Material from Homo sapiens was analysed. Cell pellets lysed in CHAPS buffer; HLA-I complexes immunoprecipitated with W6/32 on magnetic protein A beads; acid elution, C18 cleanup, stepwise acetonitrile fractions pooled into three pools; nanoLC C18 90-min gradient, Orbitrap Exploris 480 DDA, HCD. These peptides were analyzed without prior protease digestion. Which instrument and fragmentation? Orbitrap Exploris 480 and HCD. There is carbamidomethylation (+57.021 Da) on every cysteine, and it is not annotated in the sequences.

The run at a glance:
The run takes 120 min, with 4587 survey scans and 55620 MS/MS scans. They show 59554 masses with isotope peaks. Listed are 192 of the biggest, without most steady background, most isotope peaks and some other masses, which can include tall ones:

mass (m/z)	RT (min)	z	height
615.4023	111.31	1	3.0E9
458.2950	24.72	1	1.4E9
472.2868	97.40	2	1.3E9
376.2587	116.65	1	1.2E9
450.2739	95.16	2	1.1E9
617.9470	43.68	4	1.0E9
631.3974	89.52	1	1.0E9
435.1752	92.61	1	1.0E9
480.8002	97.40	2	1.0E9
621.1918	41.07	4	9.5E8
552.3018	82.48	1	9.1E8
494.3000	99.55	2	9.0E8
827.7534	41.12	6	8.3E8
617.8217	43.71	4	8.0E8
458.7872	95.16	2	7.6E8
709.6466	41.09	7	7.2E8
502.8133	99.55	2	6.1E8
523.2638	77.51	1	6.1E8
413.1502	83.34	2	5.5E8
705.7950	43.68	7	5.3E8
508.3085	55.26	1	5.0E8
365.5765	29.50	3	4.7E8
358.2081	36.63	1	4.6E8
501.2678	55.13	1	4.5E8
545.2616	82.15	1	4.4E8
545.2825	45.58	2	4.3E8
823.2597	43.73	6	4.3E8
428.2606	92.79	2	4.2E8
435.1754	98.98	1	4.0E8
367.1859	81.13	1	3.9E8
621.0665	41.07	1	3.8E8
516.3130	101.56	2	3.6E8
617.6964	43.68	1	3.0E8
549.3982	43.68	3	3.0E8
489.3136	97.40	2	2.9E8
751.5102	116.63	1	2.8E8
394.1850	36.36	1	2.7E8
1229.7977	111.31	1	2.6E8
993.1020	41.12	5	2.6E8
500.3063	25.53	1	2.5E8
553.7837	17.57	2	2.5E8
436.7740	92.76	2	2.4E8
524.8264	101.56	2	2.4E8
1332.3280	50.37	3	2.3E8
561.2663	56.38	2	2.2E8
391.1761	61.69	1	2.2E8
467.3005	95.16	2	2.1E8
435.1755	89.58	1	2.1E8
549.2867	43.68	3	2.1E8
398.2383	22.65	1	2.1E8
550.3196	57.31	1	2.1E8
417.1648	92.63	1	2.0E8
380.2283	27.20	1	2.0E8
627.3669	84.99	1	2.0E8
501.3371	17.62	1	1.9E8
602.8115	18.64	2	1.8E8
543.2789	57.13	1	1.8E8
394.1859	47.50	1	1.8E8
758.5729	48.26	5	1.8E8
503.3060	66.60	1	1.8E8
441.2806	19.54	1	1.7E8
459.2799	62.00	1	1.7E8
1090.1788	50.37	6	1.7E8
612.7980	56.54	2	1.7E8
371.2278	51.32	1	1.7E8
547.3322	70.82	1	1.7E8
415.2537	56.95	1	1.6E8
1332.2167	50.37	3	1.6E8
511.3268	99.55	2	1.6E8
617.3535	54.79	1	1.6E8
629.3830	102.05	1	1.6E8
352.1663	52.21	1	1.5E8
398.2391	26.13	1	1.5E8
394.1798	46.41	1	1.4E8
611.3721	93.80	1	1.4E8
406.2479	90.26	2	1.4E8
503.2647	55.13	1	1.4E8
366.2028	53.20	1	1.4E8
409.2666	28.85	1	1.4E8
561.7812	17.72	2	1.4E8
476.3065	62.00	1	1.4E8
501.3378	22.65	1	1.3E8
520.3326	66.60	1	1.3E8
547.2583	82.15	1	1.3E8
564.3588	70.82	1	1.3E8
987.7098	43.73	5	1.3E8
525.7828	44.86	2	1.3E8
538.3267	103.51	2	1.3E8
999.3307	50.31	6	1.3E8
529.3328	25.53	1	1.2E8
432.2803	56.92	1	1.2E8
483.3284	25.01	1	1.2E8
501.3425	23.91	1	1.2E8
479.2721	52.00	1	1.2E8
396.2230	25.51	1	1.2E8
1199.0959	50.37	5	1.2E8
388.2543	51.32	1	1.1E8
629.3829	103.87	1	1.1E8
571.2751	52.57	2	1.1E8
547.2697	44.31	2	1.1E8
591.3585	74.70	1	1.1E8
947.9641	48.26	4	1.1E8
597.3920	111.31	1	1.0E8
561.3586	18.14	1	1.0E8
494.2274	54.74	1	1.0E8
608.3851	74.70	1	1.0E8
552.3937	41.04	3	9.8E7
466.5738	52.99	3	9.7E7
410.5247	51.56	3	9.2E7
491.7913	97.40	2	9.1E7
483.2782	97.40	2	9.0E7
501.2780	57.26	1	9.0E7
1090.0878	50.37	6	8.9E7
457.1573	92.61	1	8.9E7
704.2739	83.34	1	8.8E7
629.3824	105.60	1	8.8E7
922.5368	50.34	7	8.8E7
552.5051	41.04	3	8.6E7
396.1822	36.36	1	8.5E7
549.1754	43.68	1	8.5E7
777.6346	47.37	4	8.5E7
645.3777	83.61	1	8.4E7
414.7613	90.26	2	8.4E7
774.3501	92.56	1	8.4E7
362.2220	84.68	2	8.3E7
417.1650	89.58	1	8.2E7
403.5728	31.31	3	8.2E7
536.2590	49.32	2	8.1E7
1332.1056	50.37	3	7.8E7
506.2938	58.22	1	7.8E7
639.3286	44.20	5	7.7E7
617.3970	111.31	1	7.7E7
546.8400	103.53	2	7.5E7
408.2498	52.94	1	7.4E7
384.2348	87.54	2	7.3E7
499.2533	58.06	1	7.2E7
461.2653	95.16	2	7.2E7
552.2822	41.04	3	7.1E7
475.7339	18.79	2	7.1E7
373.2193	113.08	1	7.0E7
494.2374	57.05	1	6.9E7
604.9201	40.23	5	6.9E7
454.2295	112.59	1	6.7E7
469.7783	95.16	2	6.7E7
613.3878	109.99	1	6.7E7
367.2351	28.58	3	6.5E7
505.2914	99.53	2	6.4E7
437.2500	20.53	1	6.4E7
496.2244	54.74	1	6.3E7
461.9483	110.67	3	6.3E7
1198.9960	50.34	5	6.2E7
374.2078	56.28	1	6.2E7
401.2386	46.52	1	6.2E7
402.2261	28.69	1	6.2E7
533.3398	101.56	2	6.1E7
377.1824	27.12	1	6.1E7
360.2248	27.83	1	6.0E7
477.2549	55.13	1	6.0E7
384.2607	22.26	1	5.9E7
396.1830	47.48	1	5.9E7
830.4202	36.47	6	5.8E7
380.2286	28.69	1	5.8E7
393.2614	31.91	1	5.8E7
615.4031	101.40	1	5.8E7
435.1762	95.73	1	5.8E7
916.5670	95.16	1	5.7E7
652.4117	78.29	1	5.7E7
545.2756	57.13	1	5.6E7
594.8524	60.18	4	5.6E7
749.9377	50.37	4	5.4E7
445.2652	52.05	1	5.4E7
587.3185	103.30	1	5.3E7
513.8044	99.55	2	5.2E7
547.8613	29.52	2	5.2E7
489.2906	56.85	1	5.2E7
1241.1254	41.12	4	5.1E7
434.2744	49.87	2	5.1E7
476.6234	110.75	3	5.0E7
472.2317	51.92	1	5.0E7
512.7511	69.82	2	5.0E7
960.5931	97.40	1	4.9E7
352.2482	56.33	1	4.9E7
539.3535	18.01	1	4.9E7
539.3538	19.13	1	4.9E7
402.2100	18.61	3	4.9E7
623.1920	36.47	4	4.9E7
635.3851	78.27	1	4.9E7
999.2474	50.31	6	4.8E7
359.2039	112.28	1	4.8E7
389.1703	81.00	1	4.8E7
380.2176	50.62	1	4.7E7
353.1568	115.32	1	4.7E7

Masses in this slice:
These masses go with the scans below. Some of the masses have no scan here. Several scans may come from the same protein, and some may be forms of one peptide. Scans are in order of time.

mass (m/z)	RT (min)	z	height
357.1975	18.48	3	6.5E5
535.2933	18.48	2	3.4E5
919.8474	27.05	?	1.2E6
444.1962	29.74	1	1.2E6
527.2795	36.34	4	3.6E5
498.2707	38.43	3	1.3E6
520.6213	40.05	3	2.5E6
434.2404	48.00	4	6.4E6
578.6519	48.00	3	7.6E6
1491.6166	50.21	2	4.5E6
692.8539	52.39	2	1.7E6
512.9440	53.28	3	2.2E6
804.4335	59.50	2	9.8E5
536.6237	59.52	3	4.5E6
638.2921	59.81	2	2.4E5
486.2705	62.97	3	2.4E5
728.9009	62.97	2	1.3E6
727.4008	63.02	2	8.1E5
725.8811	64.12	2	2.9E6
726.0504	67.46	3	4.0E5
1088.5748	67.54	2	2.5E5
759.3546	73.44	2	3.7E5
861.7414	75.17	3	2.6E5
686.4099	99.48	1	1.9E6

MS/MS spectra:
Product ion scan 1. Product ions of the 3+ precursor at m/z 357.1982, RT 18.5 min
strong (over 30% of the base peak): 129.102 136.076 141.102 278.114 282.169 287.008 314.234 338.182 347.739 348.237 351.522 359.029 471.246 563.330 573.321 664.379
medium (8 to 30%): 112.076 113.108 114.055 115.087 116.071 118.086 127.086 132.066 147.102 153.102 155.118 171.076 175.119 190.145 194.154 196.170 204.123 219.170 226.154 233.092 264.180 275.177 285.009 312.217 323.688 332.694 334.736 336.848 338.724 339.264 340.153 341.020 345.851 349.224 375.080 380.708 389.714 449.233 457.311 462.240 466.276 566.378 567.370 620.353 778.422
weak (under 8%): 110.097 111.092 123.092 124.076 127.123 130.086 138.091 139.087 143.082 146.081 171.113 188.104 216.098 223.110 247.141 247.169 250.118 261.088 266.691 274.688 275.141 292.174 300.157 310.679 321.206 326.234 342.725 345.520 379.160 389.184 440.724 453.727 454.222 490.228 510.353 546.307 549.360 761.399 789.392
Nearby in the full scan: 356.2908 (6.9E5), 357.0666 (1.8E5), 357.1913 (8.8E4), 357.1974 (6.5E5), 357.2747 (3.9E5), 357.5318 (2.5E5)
Putative peptide: KYNTPKYR
Est. probability: 0.99
Next best: none close
From: Large ribosomal subunit protein uL18 (RPL5, P46777)
Annotated peaks:
175.119: y1
338.182: y2
466.276: y3
563.330: y4
282.169: y4²⁺
664.379: y5
332.694: y5²⁺
778.422: y6
389.714: y6²⁺
471.246: y7²⁺
546.307: y4-NH3
323.688: y5-H2O²⁺
761.399: y6-NH3
380.708: y6-H2O²⁺
462.240: y7-H2O²⁺
275.141: b2-NH3
389.184: b3-NH3
490.228: b4-NH3
351.522: p-NH3³⁺
379.160: int YNT
136.076: Imm-Y

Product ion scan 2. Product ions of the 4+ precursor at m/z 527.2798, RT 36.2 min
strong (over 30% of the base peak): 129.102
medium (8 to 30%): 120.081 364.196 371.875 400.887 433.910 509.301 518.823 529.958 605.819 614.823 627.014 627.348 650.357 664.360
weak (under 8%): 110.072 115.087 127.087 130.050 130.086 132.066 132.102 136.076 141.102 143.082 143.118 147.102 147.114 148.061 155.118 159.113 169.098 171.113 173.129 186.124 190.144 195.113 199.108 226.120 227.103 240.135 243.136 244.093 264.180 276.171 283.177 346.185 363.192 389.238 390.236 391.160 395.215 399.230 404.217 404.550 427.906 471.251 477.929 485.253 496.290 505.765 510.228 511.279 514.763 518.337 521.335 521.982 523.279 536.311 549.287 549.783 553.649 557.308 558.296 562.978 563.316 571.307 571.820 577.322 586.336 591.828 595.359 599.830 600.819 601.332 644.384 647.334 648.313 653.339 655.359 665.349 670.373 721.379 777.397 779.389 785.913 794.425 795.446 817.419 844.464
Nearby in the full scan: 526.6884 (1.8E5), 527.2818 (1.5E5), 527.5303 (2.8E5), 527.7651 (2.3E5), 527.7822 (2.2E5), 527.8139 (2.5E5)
Putative peptide: ARQEGRKDSLSVNEFKEL
Est. probability: 0.99
Next best: none close
From: Protein S100-A13 (S100A13, Q99584)
Annotated peaks:
132.102: y1
389.238: y3
536.311: y4
665.349: y5
779.389: y6
485.253: b4
471.251: b8²⁺
514.763: b9²⁺
571.307: b10²⁺
614.823: b11²⁺
664.360: b12²⁺
721.379: b13²⁺
785.913: b14²⁺
243.136: y2-H2O
647.334: y5-H2O
648.313: y5-NH3
505.765: b9-H2O²⁺
605.819: b11-H2O²⁺
655.359: b12-H2O²⁺
777.397: b14-NH3²⁺
391.160: int NEF
120.081: Imm-F

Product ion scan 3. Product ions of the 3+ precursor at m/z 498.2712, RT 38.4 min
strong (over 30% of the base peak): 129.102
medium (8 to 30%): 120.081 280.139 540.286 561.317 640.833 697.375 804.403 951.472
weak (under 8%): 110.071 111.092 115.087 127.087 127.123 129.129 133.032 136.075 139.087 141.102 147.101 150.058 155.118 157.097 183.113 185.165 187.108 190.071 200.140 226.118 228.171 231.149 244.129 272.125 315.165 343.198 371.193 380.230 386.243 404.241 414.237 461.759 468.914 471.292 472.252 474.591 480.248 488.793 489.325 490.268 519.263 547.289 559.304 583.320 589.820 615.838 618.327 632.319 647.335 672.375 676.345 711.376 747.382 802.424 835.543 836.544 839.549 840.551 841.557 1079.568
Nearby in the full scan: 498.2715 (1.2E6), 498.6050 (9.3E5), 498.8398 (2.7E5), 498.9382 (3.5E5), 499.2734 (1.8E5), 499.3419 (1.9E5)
Putative peptide: AKDVKFGADARALM
Est. probability: 0.99
Next best: none close
From: 60 kDa heat shock protein, mitochondrial (HSPD1, P10809)
Annotated peaks:
150.058: y1
561.317: y5
676.345: y6
747.382: y7
804.403: y8
951.472: y9
1079.568: y10
540.286: y10²⁺
589.820: y11²⁺
647.335: y12²⁺
711.376: y13²⁺
474.591: y13³⁺
200.140: b2
315.165: b3
414.237: b4
615.838: b12²⁺
672.375: b13²⁺
183.113: b2-NH3
386.243: a4
343.198: int KDV
471.292: int KDVK
490.268: int DVKF
120.081: Imm-F

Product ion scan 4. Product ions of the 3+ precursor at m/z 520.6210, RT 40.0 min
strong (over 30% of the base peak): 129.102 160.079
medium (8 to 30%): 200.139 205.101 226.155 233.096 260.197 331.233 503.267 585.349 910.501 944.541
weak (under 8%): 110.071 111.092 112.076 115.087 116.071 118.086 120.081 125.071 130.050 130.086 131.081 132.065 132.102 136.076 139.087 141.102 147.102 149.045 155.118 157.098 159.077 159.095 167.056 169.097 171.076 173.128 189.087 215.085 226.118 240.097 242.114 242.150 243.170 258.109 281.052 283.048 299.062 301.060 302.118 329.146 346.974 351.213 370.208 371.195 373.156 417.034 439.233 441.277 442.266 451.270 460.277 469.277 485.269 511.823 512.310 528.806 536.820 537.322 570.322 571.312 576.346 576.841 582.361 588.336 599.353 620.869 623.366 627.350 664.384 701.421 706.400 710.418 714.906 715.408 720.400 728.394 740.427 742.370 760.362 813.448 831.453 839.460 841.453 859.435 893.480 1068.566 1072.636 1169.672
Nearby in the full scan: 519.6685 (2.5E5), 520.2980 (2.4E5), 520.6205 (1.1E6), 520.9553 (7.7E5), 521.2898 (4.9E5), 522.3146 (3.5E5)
Putative peptide: unknown

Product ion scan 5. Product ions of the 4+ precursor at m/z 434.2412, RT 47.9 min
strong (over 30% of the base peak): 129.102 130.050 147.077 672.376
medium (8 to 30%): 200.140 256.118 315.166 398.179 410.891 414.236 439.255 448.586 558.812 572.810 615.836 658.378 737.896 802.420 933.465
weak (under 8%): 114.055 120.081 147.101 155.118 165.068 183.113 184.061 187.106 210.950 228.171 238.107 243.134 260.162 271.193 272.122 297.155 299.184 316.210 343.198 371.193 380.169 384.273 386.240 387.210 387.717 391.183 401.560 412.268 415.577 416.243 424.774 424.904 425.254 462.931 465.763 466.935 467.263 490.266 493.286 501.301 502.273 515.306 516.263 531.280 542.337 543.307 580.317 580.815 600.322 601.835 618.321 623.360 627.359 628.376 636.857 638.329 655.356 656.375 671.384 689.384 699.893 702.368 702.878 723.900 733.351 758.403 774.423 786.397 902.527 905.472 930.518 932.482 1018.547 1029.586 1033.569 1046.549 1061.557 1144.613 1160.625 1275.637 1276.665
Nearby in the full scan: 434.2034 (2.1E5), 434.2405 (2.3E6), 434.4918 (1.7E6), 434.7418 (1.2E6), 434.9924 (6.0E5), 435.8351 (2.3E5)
Compared with scan 3, this peptide measures about 241.14 Da heavier. Shared peaks include that scan's b2, b3, b4, b12²⁺ and b13²⁺.
Putative peptide: AKDVKFGADARALMLQ
Est. probability: 0.98
Next best: none close
From: 60 kDa heat shock protein, mitochondrial (HSPD1, P10809)
Annotated peaks:
147.077: y1
260.162: y2
200.140: b2
315.166: b3
414.236: b4
932.482: b9
580.317: b11²⁺
387.210: b11³⁺
615.836: b12²⁺
410.891: b12³⁺
672.376: b13²⁺
448.586: b13³⁺
737.896: b14²⁺
130.050: y1-NH3
243.134: y2-NH3
183.113: b2-NH3
297.155: b3-H2O
671.384: b6-H2O
386.240: a4
228.171: int VK
299.184: int ARA
343.198: int KDV
412.268: int ARAL
490.266: int DVKF
120.081: Imm-F
580.815: b11²⁺ M+1

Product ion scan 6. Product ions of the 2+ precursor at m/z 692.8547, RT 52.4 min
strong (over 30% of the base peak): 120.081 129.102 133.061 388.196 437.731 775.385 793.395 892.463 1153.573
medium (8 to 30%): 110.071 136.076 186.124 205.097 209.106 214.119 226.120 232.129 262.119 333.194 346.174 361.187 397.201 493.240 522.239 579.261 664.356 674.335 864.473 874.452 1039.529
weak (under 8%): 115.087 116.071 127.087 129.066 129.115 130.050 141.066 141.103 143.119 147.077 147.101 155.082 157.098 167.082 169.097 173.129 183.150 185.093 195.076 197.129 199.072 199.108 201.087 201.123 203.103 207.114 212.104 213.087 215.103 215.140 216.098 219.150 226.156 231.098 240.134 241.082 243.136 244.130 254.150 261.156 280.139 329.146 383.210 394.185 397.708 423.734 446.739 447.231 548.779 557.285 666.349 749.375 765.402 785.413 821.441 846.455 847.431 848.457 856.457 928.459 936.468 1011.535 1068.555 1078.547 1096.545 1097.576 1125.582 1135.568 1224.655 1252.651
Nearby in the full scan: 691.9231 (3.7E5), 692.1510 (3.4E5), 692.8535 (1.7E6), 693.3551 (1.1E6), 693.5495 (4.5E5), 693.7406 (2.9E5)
Putative peptide: HAAGGQGLTVFGGVN
Est. probability: 0.99
Next best: none close
From: Tyrosine-protein kinase Fyn (FYN, P06241)
Annotated peaks:
133.061: y1
232.129: y2
346.174: y4
493.240: y5
209.106: b2
280.139: b3
394.185: b5
522.239: b6
579.261: b7
793.395: b9
397.201: b9²⁺
892.463: b10
446.739: b10²⁺
1039.529: b11
1096.545: b12
548.779: b12²⁺
1153.573: b13
1252.651: b14
214.119: y2-H2O
215.103: y2-NH3
329.146: y4-NH3
674.335: b8-H2O
775.385: b9-H2O
388.196: b9-H2O²⁺
874.452: b10-H2O
437.731: b10-H2O²⁺
1078.547: b12-H2O
1135.568: b13-H2O
765.402: a9
864.473: a10
1011.535: a11
1068.555: a12
1125.582: a13
129.066: int AG
129.102: int GV-CO
157.098: int GV
173.129: int TV-CO
197.129: int LT-H2O
201.123: int TV
205.097: int FG
215.140: int LT
262.119: int FGG
361.187: int VFGG
110.071: Imm-H
120.081: Imm-F

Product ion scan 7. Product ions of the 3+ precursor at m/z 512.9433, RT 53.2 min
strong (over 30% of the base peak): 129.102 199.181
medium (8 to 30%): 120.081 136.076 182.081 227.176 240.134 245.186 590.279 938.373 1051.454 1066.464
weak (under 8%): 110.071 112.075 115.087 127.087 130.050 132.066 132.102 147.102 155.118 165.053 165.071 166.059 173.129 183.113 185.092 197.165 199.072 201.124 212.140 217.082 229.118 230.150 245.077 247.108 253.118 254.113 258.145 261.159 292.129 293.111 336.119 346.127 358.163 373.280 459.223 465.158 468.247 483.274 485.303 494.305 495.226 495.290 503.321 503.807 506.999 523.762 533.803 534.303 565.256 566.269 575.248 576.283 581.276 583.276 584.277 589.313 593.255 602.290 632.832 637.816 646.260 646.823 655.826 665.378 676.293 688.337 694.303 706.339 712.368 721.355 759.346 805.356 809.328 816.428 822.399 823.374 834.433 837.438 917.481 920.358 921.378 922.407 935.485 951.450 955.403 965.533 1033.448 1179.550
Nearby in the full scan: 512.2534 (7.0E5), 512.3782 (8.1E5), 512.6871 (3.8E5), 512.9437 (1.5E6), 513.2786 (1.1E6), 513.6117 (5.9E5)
Putative peptide: ILDETKGDYEKIL
Est. probability: 0.99
Next best: none close
From: Annexin A1 (ANXA1, P04083)
Annotated peaks:
132.102: y1
245.186: y2
373.280: y3
665.378: y5
837.438: y7
965.533: y8
483.274: y8²⁺
655.826: y11²⁺
712.368: y12²⁺
227.176: b2
646.823: b11²⁺
485.303: y4-NH3
589.313: y10-H2O²⁺
637.816: b11-H2O²⁺
199.181: a2
336.119: int GDY
346.127: int DET
358.163: int LDE
136.076: Imm-Y

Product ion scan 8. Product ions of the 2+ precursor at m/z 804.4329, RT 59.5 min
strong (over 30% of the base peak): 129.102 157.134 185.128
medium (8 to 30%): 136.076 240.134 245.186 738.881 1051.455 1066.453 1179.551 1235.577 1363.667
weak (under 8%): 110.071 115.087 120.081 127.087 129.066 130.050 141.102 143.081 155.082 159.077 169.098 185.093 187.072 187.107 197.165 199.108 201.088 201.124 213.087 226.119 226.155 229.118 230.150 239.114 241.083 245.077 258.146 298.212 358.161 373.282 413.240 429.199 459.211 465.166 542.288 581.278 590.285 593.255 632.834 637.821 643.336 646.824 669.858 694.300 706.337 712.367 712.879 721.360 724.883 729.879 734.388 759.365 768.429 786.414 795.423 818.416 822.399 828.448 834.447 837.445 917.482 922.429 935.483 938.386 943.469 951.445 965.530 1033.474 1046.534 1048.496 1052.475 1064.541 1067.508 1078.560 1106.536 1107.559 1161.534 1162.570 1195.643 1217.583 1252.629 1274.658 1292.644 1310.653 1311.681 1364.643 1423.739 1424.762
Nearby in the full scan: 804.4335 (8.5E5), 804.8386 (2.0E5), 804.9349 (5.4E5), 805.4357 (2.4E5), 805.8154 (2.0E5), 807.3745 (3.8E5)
Relative to scan 7, the neutral mass is about 71.04 Da heavier. The peaks in common include that scan's y2, y3, y7, y8 and y12²⁺. Moved by the same mass: that scan's b2 to 298.212 (b3 here).
Putative peptide: AILDETKGDYEKIL
Est. probability: 0.99
Next best: none close
From: Annexin A1 (ANXA1, P04083)
Annotated peaks:
245.186: y2
373.282: y3
837.445: y7
965.530: y8
1195.643: y10
1310.653: y11
1423.739: y12
712.367: y12²⁺
185.128: b2
298.212: b3
413.240: b4
542.288: b5
643.336: b6
828.448: b8
943.469: b9
1106.536: b10
1235.577: b11
1363.667: b12
738.881: b13²⁺
1292.644: y11-H2O
646.824: y11-H2O²⁺
1217.583: b11-H2O
729.879: b13-H2O²⁺
157.134: a2
795.423: p-H2O²⁺
358.161: int LDE
459.211: int LDET
465.166: int GDYE
136.076: Imm-Y

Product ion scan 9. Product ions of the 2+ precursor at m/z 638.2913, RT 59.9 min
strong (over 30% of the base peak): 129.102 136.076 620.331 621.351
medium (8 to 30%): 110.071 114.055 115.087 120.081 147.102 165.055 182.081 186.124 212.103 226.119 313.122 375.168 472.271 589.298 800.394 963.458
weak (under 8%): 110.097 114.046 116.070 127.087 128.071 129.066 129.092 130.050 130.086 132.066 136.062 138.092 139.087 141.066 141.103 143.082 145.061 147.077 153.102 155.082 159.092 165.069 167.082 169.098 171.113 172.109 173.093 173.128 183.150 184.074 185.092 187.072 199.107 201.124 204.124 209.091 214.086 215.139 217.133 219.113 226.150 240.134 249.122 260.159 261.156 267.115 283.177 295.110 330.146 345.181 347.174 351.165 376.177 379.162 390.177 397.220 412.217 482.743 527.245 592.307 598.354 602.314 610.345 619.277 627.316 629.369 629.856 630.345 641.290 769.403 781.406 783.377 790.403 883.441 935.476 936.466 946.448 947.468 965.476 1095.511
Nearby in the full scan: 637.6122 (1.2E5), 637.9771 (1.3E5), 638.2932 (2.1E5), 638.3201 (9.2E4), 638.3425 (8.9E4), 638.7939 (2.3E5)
Putative peptide: no reliable match

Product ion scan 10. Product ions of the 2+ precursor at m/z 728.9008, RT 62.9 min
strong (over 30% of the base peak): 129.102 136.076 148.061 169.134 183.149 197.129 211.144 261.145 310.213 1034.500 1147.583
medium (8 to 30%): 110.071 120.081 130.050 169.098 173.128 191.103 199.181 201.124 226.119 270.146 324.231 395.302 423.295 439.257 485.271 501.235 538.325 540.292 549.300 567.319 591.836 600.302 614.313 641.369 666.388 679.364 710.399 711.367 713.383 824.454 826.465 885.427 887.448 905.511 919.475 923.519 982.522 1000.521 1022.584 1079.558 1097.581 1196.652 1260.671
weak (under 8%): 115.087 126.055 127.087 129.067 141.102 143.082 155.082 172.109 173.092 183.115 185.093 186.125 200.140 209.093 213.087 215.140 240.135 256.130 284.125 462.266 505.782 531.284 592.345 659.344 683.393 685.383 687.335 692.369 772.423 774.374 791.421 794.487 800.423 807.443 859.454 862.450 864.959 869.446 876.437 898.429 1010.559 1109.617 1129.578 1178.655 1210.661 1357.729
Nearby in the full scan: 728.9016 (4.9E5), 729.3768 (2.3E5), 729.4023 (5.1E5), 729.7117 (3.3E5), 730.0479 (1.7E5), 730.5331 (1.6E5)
Putative peptide: VPIIDGAKEVSSLE
Est. probability: 0.99
Next best: none close
From: A-kinase anchor protein 12 (AKAP12, Q02952)
Annotated peaks:
148.061: y1
261.145: y2
791.421: y7
862.450: y8
919.475: y9
1034.500: y10
1147.583: y11
1260.671: y12
1357.729: y13
679.364: y13²⁺
197.129: b2
310.213: b3
423.295: b4
538.325: b5
666.388: b7
794.487: b8
923.519: b9
462.266: b9²⁺
1022.584: b10
1109.617: b11
1196.652: b12
130.050: y1-H2O
1129.578: y11-H2O
905.511: b9-H2O
1178.655: b12-H2O
169.134: a2
395.302: a4
324.231: int PII
439.257: int PIID

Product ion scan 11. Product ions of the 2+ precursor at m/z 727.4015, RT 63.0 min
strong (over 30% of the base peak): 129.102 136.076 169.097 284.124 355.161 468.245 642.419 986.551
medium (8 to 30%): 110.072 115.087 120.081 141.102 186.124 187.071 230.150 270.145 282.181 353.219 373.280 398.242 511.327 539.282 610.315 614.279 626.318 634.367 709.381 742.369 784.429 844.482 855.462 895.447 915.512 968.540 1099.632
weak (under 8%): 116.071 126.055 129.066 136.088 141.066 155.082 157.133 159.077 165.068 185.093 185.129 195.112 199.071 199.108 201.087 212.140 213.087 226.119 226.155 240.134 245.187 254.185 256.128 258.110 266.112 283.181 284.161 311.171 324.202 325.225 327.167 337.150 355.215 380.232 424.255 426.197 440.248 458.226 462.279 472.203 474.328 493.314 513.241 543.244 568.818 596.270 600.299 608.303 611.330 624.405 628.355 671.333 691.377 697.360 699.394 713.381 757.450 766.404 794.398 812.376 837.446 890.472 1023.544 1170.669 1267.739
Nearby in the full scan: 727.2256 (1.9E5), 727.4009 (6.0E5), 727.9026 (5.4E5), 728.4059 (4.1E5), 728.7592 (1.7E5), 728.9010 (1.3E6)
Putative peptide: ADPAIAASDPATKLL
Est. probability: 0.99
Next best: none close
From: A-kinase anchor protein 12 (AKAP12, Q02952)
Annotated peaks:
245.187: y2
373.280: y3
474.328: y4
642.419: y6
757.450: y7
844.482: y8
915.512: y9
986.551: y10
1099.632: y11
1170.669: y12
1267.739: y13
634.367: y13²⁺
187.071: b2
284.124: b3
355.161: b4
468.245: b5
539.282: b6
610.315: b7
697.360: b8
812.376: b9
624.405: y6-H2O
968.540: y10-H2O
266.112: b3-H2O
337.150: b4-H2O
159.077: a2
256.128: a3
327.167: a4
440.248: a5
270.145: int PAT
282.181: int PAI
353.219: int PAIA
398.242: int PATK
424.255: int PAIAA
511.327: int PATKL

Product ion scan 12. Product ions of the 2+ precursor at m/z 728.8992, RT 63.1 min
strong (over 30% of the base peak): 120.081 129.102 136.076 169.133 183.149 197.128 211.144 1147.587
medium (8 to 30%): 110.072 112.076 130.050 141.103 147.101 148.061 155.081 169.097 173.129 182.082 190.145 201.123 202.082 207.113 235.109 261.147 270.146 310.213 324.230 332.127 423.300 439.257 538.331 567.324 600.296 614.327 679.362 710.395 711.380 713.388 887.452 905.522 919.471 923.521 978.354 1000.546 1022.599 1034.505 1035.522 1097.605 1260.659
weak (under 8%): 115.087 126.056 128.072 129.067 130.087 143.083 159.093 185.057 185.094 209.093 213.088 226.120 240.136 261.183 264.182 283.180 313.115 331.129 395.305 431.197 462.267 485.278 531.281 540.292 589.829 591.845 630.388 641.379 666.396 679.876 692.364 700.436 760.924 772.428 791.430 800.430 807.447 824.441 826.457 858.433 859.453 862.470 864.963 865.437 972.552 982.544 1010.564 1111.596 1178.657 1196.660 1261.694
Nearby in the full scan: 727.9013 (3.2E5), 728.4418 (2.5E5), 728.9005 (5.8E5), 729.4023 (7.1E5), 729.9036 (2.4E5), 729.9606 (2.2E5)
The same precursor as scan 10 and at about the same time. Shared peaks include that scan's y1, y2, y7, y9, y10, y11, y12 and y13²⁺.
Putative peptide: VPIIDGAKEVSSLE
Est. probability: 0.99
Next best: none close
From: A-kinase anchor protein 12 (AKAP12, Q02952)
Annotated peaks:
148.061: y1
261.147: y2
791.430: y7
919.471: y9
1034.505: y10
1147.587: y11
1260.659: y12
679.362: y13²⁺
197.128: b2
310.213: b3
423.300: b4
538.331: b5
923.521: b9
462.267: b9²⁺
1022.599: b10
1196.660: b12
130.050: y1-H2O
905.522: b9-H2O
1178.657: b12-H2O
589.829: b12-H2O²⁺
169.133: a2
395.305: a4
324.230: int PII
439.257: int PIID

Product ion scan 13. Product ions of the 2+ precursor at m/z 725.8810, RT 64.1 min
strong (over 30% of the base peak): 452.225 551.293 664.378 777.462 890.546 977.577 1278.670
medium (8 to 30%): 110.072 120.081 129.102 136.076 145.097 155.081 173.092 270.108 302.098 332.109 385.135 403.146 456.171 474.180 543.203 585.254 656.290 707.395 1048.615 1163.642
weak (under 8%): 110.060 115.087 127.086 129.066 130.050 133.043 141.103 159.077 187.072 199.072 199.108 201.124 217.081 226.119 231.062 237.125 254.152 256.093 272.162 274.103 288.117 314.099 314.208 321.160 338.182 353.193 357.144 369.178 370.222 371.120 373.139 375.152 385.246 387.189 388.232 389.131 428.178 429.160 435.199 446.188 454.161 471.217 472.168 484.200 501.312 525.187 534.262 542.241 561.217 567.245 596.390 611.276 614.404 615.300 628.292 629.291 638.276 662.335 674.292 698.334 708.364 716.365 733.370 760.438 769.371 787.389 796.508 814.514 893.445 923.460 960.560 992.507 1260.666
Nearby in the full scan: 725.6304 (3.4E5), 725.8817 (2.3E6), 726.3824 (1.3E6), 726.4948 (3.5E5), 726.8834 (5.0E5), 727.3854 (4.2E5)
Putative peptide: ATDDASLLIVNRY
Est. probability: 0.99
Next best: none close
From: E3 ubiquitin-protein ligase BRE1A (RNF20, Q5VTR2)
Annotated peaks:
338.182: y2
452.225: y3
551.293: y4
664.378: y5
777.462: y6
890.546: y7
977.577: y8
1048.615: y9
1163.642: y10
1278.670: y11
173.092: b2
288.117: b3
403.146: b4
474.180: b5
561.217: b6
787.389: b8
435.199: y3-NH3
534.262: y4-NH3
760.438: y6-NH3
960.560: y8-NH3
1260.666: y11-H2O
155.081: b2-H2O
270.108: b3-H2O
385.135: b4-H2O
456.171: b5-H2O
543.203: b6-H2O
656.290: b7-H2O
769.371: b8-H2O
145.097: a2
375.152: a4
446.188: a5
159.077: int AS
187.072: int DA
199.072: int TD-H2O
201.124: int SL
217.081: int TD
231.062: int DD
254.152: int ASL-H2O
256.093: int DAS-H2O
272.162: int ASL
274.103: int DAS
302.098: int DDA
314.099: int TDD-H2O
314.208: int SLL
332.109: int TDD
370.222: int VNR
385.246: int ASLL
387.189: int DASL
389.131: int DDAS
136.076: Imm-Y

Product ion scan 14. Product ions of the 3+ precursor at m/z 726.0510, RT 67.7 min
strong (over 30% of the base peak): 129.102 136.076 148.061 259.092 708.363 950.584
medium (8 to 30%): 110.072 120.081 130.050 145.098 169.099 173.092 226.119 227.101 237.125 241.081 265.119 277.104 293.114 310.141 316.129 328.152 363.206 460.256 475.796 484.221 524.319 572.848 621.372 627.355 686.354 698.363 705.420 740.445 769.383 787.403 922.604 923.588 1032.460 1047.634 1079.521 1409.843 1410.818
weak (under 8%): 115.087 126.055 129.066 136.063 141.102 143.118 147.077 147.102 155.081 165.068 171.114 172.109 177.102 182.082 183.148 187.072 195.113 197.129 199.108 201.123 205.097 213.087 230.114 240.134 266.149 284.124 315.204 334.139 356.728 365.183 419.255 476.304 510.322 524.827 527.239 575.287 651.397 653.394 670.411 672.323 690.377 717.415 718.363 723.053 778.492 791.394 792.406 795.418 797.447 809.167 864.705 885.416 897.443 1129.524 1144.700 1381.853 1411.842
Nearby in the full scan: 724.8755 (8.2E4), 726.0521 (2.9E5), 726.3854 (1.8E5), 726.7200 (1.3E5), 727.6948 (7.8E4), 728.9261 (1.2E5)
Putative peptide: TAGIQRIPLPPPPAPETYEE
Est. probability: 0.99
Next best: none close
From: KH domain-containing, RNA-binding, signal transduction-associated protein 1 (KHDRBS1, Q07666)
Annotated peaks:
148.061: y1
277.104: y2
1032.460: y9
1129.524: y10
173.092: b2
230.114: b3
627.355: b6
740.445: b7
419.255: b8²⁺
950.584: b9
475.796: b9²⁺
1047.634: b10
524.319: b10²⁺
1144.700: b11
572.848: b11²⁺
621.372: b12²⁺
1409.843: b14
705.420: b14²⁺
130.050: y1-H2O
259.092: y2-H2O
155.081: b2-H2O
145.098: a2
266.149: int PPA
310.141: int PET-H2O
328.152: int PET
363.206: int PPPA
460.256: int PPPPA
136.076: Imm-Y

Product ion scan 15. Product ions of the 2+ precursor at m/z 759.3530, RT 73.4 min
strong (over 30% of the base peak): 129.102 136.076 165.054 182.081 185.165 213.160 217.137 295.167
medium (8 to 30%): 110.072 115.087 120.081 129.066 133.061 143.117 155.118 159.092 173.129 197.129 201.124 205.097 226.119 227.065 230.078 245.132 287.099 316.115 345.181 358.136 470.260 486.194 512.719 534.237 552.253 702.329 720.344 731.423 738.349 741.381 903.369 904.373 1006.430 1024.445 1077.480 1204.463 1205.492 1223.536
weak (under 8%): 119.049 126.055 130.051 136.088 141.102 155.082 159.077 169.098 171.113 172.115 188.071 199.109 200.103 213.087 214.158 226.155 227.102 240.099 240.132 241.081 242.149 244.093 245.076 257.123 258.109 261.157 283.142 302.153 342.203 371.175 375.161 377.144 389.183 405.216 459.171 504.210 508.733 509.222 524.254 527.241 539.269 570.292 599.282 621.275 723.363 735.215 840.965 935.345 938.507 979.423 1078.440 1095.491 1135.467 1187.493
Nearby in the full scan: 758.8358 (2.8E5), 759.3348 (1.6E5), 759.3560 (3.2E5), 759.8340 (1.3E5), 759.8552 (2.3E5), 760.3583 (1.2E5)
Putative peptide: MLGSYSVNDGAQLY
Est. probability: 0.99
Next best: none close
From: Proteasome subunit alpha type-3 (PSMA3, P25788)
Annotated peaks:
182.081: y1
295.167: y2
245.132: b2
302.153: b3
389.183: b4
552.253: b5
738.349: b7
1024.445: b10
1095.491: b11
1223.536: b12
405.216: y3-H2O
371.175: b4-H2O
534.237: b5-H2O
621.275: b6-H2O
720.344: b7-H2O
1006.430: b10-H2O
1077.480: b11-H2O
1078.440: b11-NH3
217.137: a2
524.254: a5
244.093: int DGA
257.123: int GAQ
287.099: int NDG
358.136: int NDGA
136.076: Imm-Y

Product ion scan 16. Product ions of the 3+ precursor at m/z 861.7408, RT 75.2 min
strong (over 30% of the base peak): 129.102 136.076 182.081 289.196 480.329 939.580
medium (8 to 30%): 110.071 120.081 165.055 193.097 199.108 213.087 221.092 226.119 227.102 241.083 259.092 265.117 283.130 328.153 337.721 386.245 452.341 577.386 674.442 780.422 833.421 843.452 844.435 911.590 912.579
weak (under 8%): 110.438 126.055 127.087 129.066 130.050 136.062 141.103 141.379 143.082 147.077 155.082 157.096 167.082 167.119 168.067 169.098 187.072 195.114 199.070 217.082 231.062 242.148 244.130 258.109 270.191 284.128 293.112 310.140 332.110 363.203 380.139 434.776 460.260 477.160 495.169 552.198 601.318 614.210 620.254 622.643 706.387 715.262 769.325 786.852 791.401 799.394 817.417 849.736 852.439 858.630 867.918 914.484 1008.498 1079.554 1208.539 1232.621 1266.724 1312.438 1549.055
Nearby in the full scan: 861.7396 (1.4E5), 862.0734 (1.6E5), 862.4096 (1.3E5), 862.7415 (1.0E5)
Putative peptide: RIPLPPPPAPETYEEYGYDDTY
Est. probability: 0.99
Next best: none close
From: KH domain-containing, RNA-binding, signal transduction-associated protein 1 (KHDRBS1, Q07666)
Annotated peaks:
182.081: y1
283.130: y2
270.191: b2
480.329: b4
577.386: b5
289.196: b5²⁺
674.442: b6
337.721: b6²⁺
386.245: b7²⁺
434.776: b8²⁺
939.580: b9
1266.724: b12
844.435: b15²⁺
265.117: y2-H2O
380.139: y3-H2O
495.169: y4-H2O
715.262: y6-H2O
127.087: b2-NH3²⁺
706.387: b13-H2O²⁺
911.590: a9
141.103: int PA-CO
167.119: int PP-CO
169.098: int PA
193.097: int YG-CO
195.114: int PP
199.070: int DT-H2O
199.108: int PE-CO
217.082: int DT
221.092: int YG
227.102: int PE
231.062: int DD
241.083: int EE-H2O
259.092: int EE
293.112: int YE
310.140: int PET-H2O
328.153: int PET
332.110: int DDT
363.203: int PPPA
460.260: int PPPPA
620.254: int PETYE
136.076: Imm-Y

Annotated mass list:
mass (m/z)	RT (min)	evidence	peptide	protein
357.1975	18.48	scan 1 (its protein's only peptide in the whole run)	KYNTPKYR	RPL5 (rests on one peptide)
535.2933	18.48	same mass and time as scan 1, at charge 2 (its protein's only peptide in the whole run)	KYNTPKYR	RPL5 (rests on one peptide)
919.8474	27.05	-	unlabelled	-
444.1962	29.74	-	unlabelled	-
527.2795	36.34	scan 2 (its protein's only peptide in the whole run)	ARQEGRKDSLSVNEFKEL	S100A13 (rests on one peptide)
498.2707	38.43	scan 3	AKDVKFGADARALM	HSPD1
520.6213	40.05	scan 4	unlabelled	-
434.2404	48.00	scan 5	AKDVKFGADARALMLQ	HSPD1
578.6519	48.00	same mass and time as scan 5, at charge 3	AKDVKFGADARALMLQ	HSPD1
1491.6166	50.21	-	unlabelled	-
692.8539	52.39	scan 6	HAAGGQGLTVFGGVN	FYN
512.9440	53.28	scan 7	ILDETKGDYEKIL	ANXA1
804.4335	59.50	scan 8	AILDETKGDYEKIL	ANXA1
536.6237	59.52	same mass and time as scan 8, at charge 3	AILDETKGDYEKIL	ANXA1
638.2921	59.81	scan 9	unlabelled	-
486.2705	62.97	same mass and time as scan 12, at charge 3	VPIIDGAKEVSSLE	AKAP12
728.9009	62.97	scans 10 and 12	VPIIDGAKEVSSLE	AKAP12
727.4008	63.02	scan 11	ADPAIAASDPATKLL	AKAP12
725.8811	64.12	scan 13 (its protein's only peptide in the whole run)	ATDDASLLIVNRY	RNF20 (rests on one peptide)
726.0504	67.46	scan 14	TAGIQRIPLPPPPAPETYEE	KHDRBS1
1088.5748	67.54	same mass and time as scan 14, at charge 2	TAGIQRIPLPPPPAPETYEE	KHDRBS1
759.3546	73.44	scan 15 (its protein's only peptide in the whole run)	MLGSYSVNDGAQLY	PSMA3 (rests on one peptide)
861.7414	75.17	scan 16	RIPLPPPPAPETYEEYGYDDTY	KHDRBS1
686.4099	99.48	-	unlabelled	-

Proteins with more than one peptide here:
- Scans 3 and 5: 2 peptides of 60 kDa heat shock protein, mitochondrial (HSPD1, P10809). These scans cover residues 27-42 of its 573 residues.
- Scans 7 and 8: 2 peptides of Annexin A1 (ANXA1, P04083). These scans cover residues 326-339 of its 346 residues.
- Scans 10, 11 and 12: 2 peptides of A-kinase anchor protein 12 (AKAP12, Q02952). These scans cover residues 42-56 and 1380-1393 of its 1782 residues.
- Scans 14 and 16: 2 peptides of KH domain-containing, RNA-binding, signal transduction-associated protein 1 (KHDRBS1, Q07666). These scans cover residues 349-375 of its 443 residues.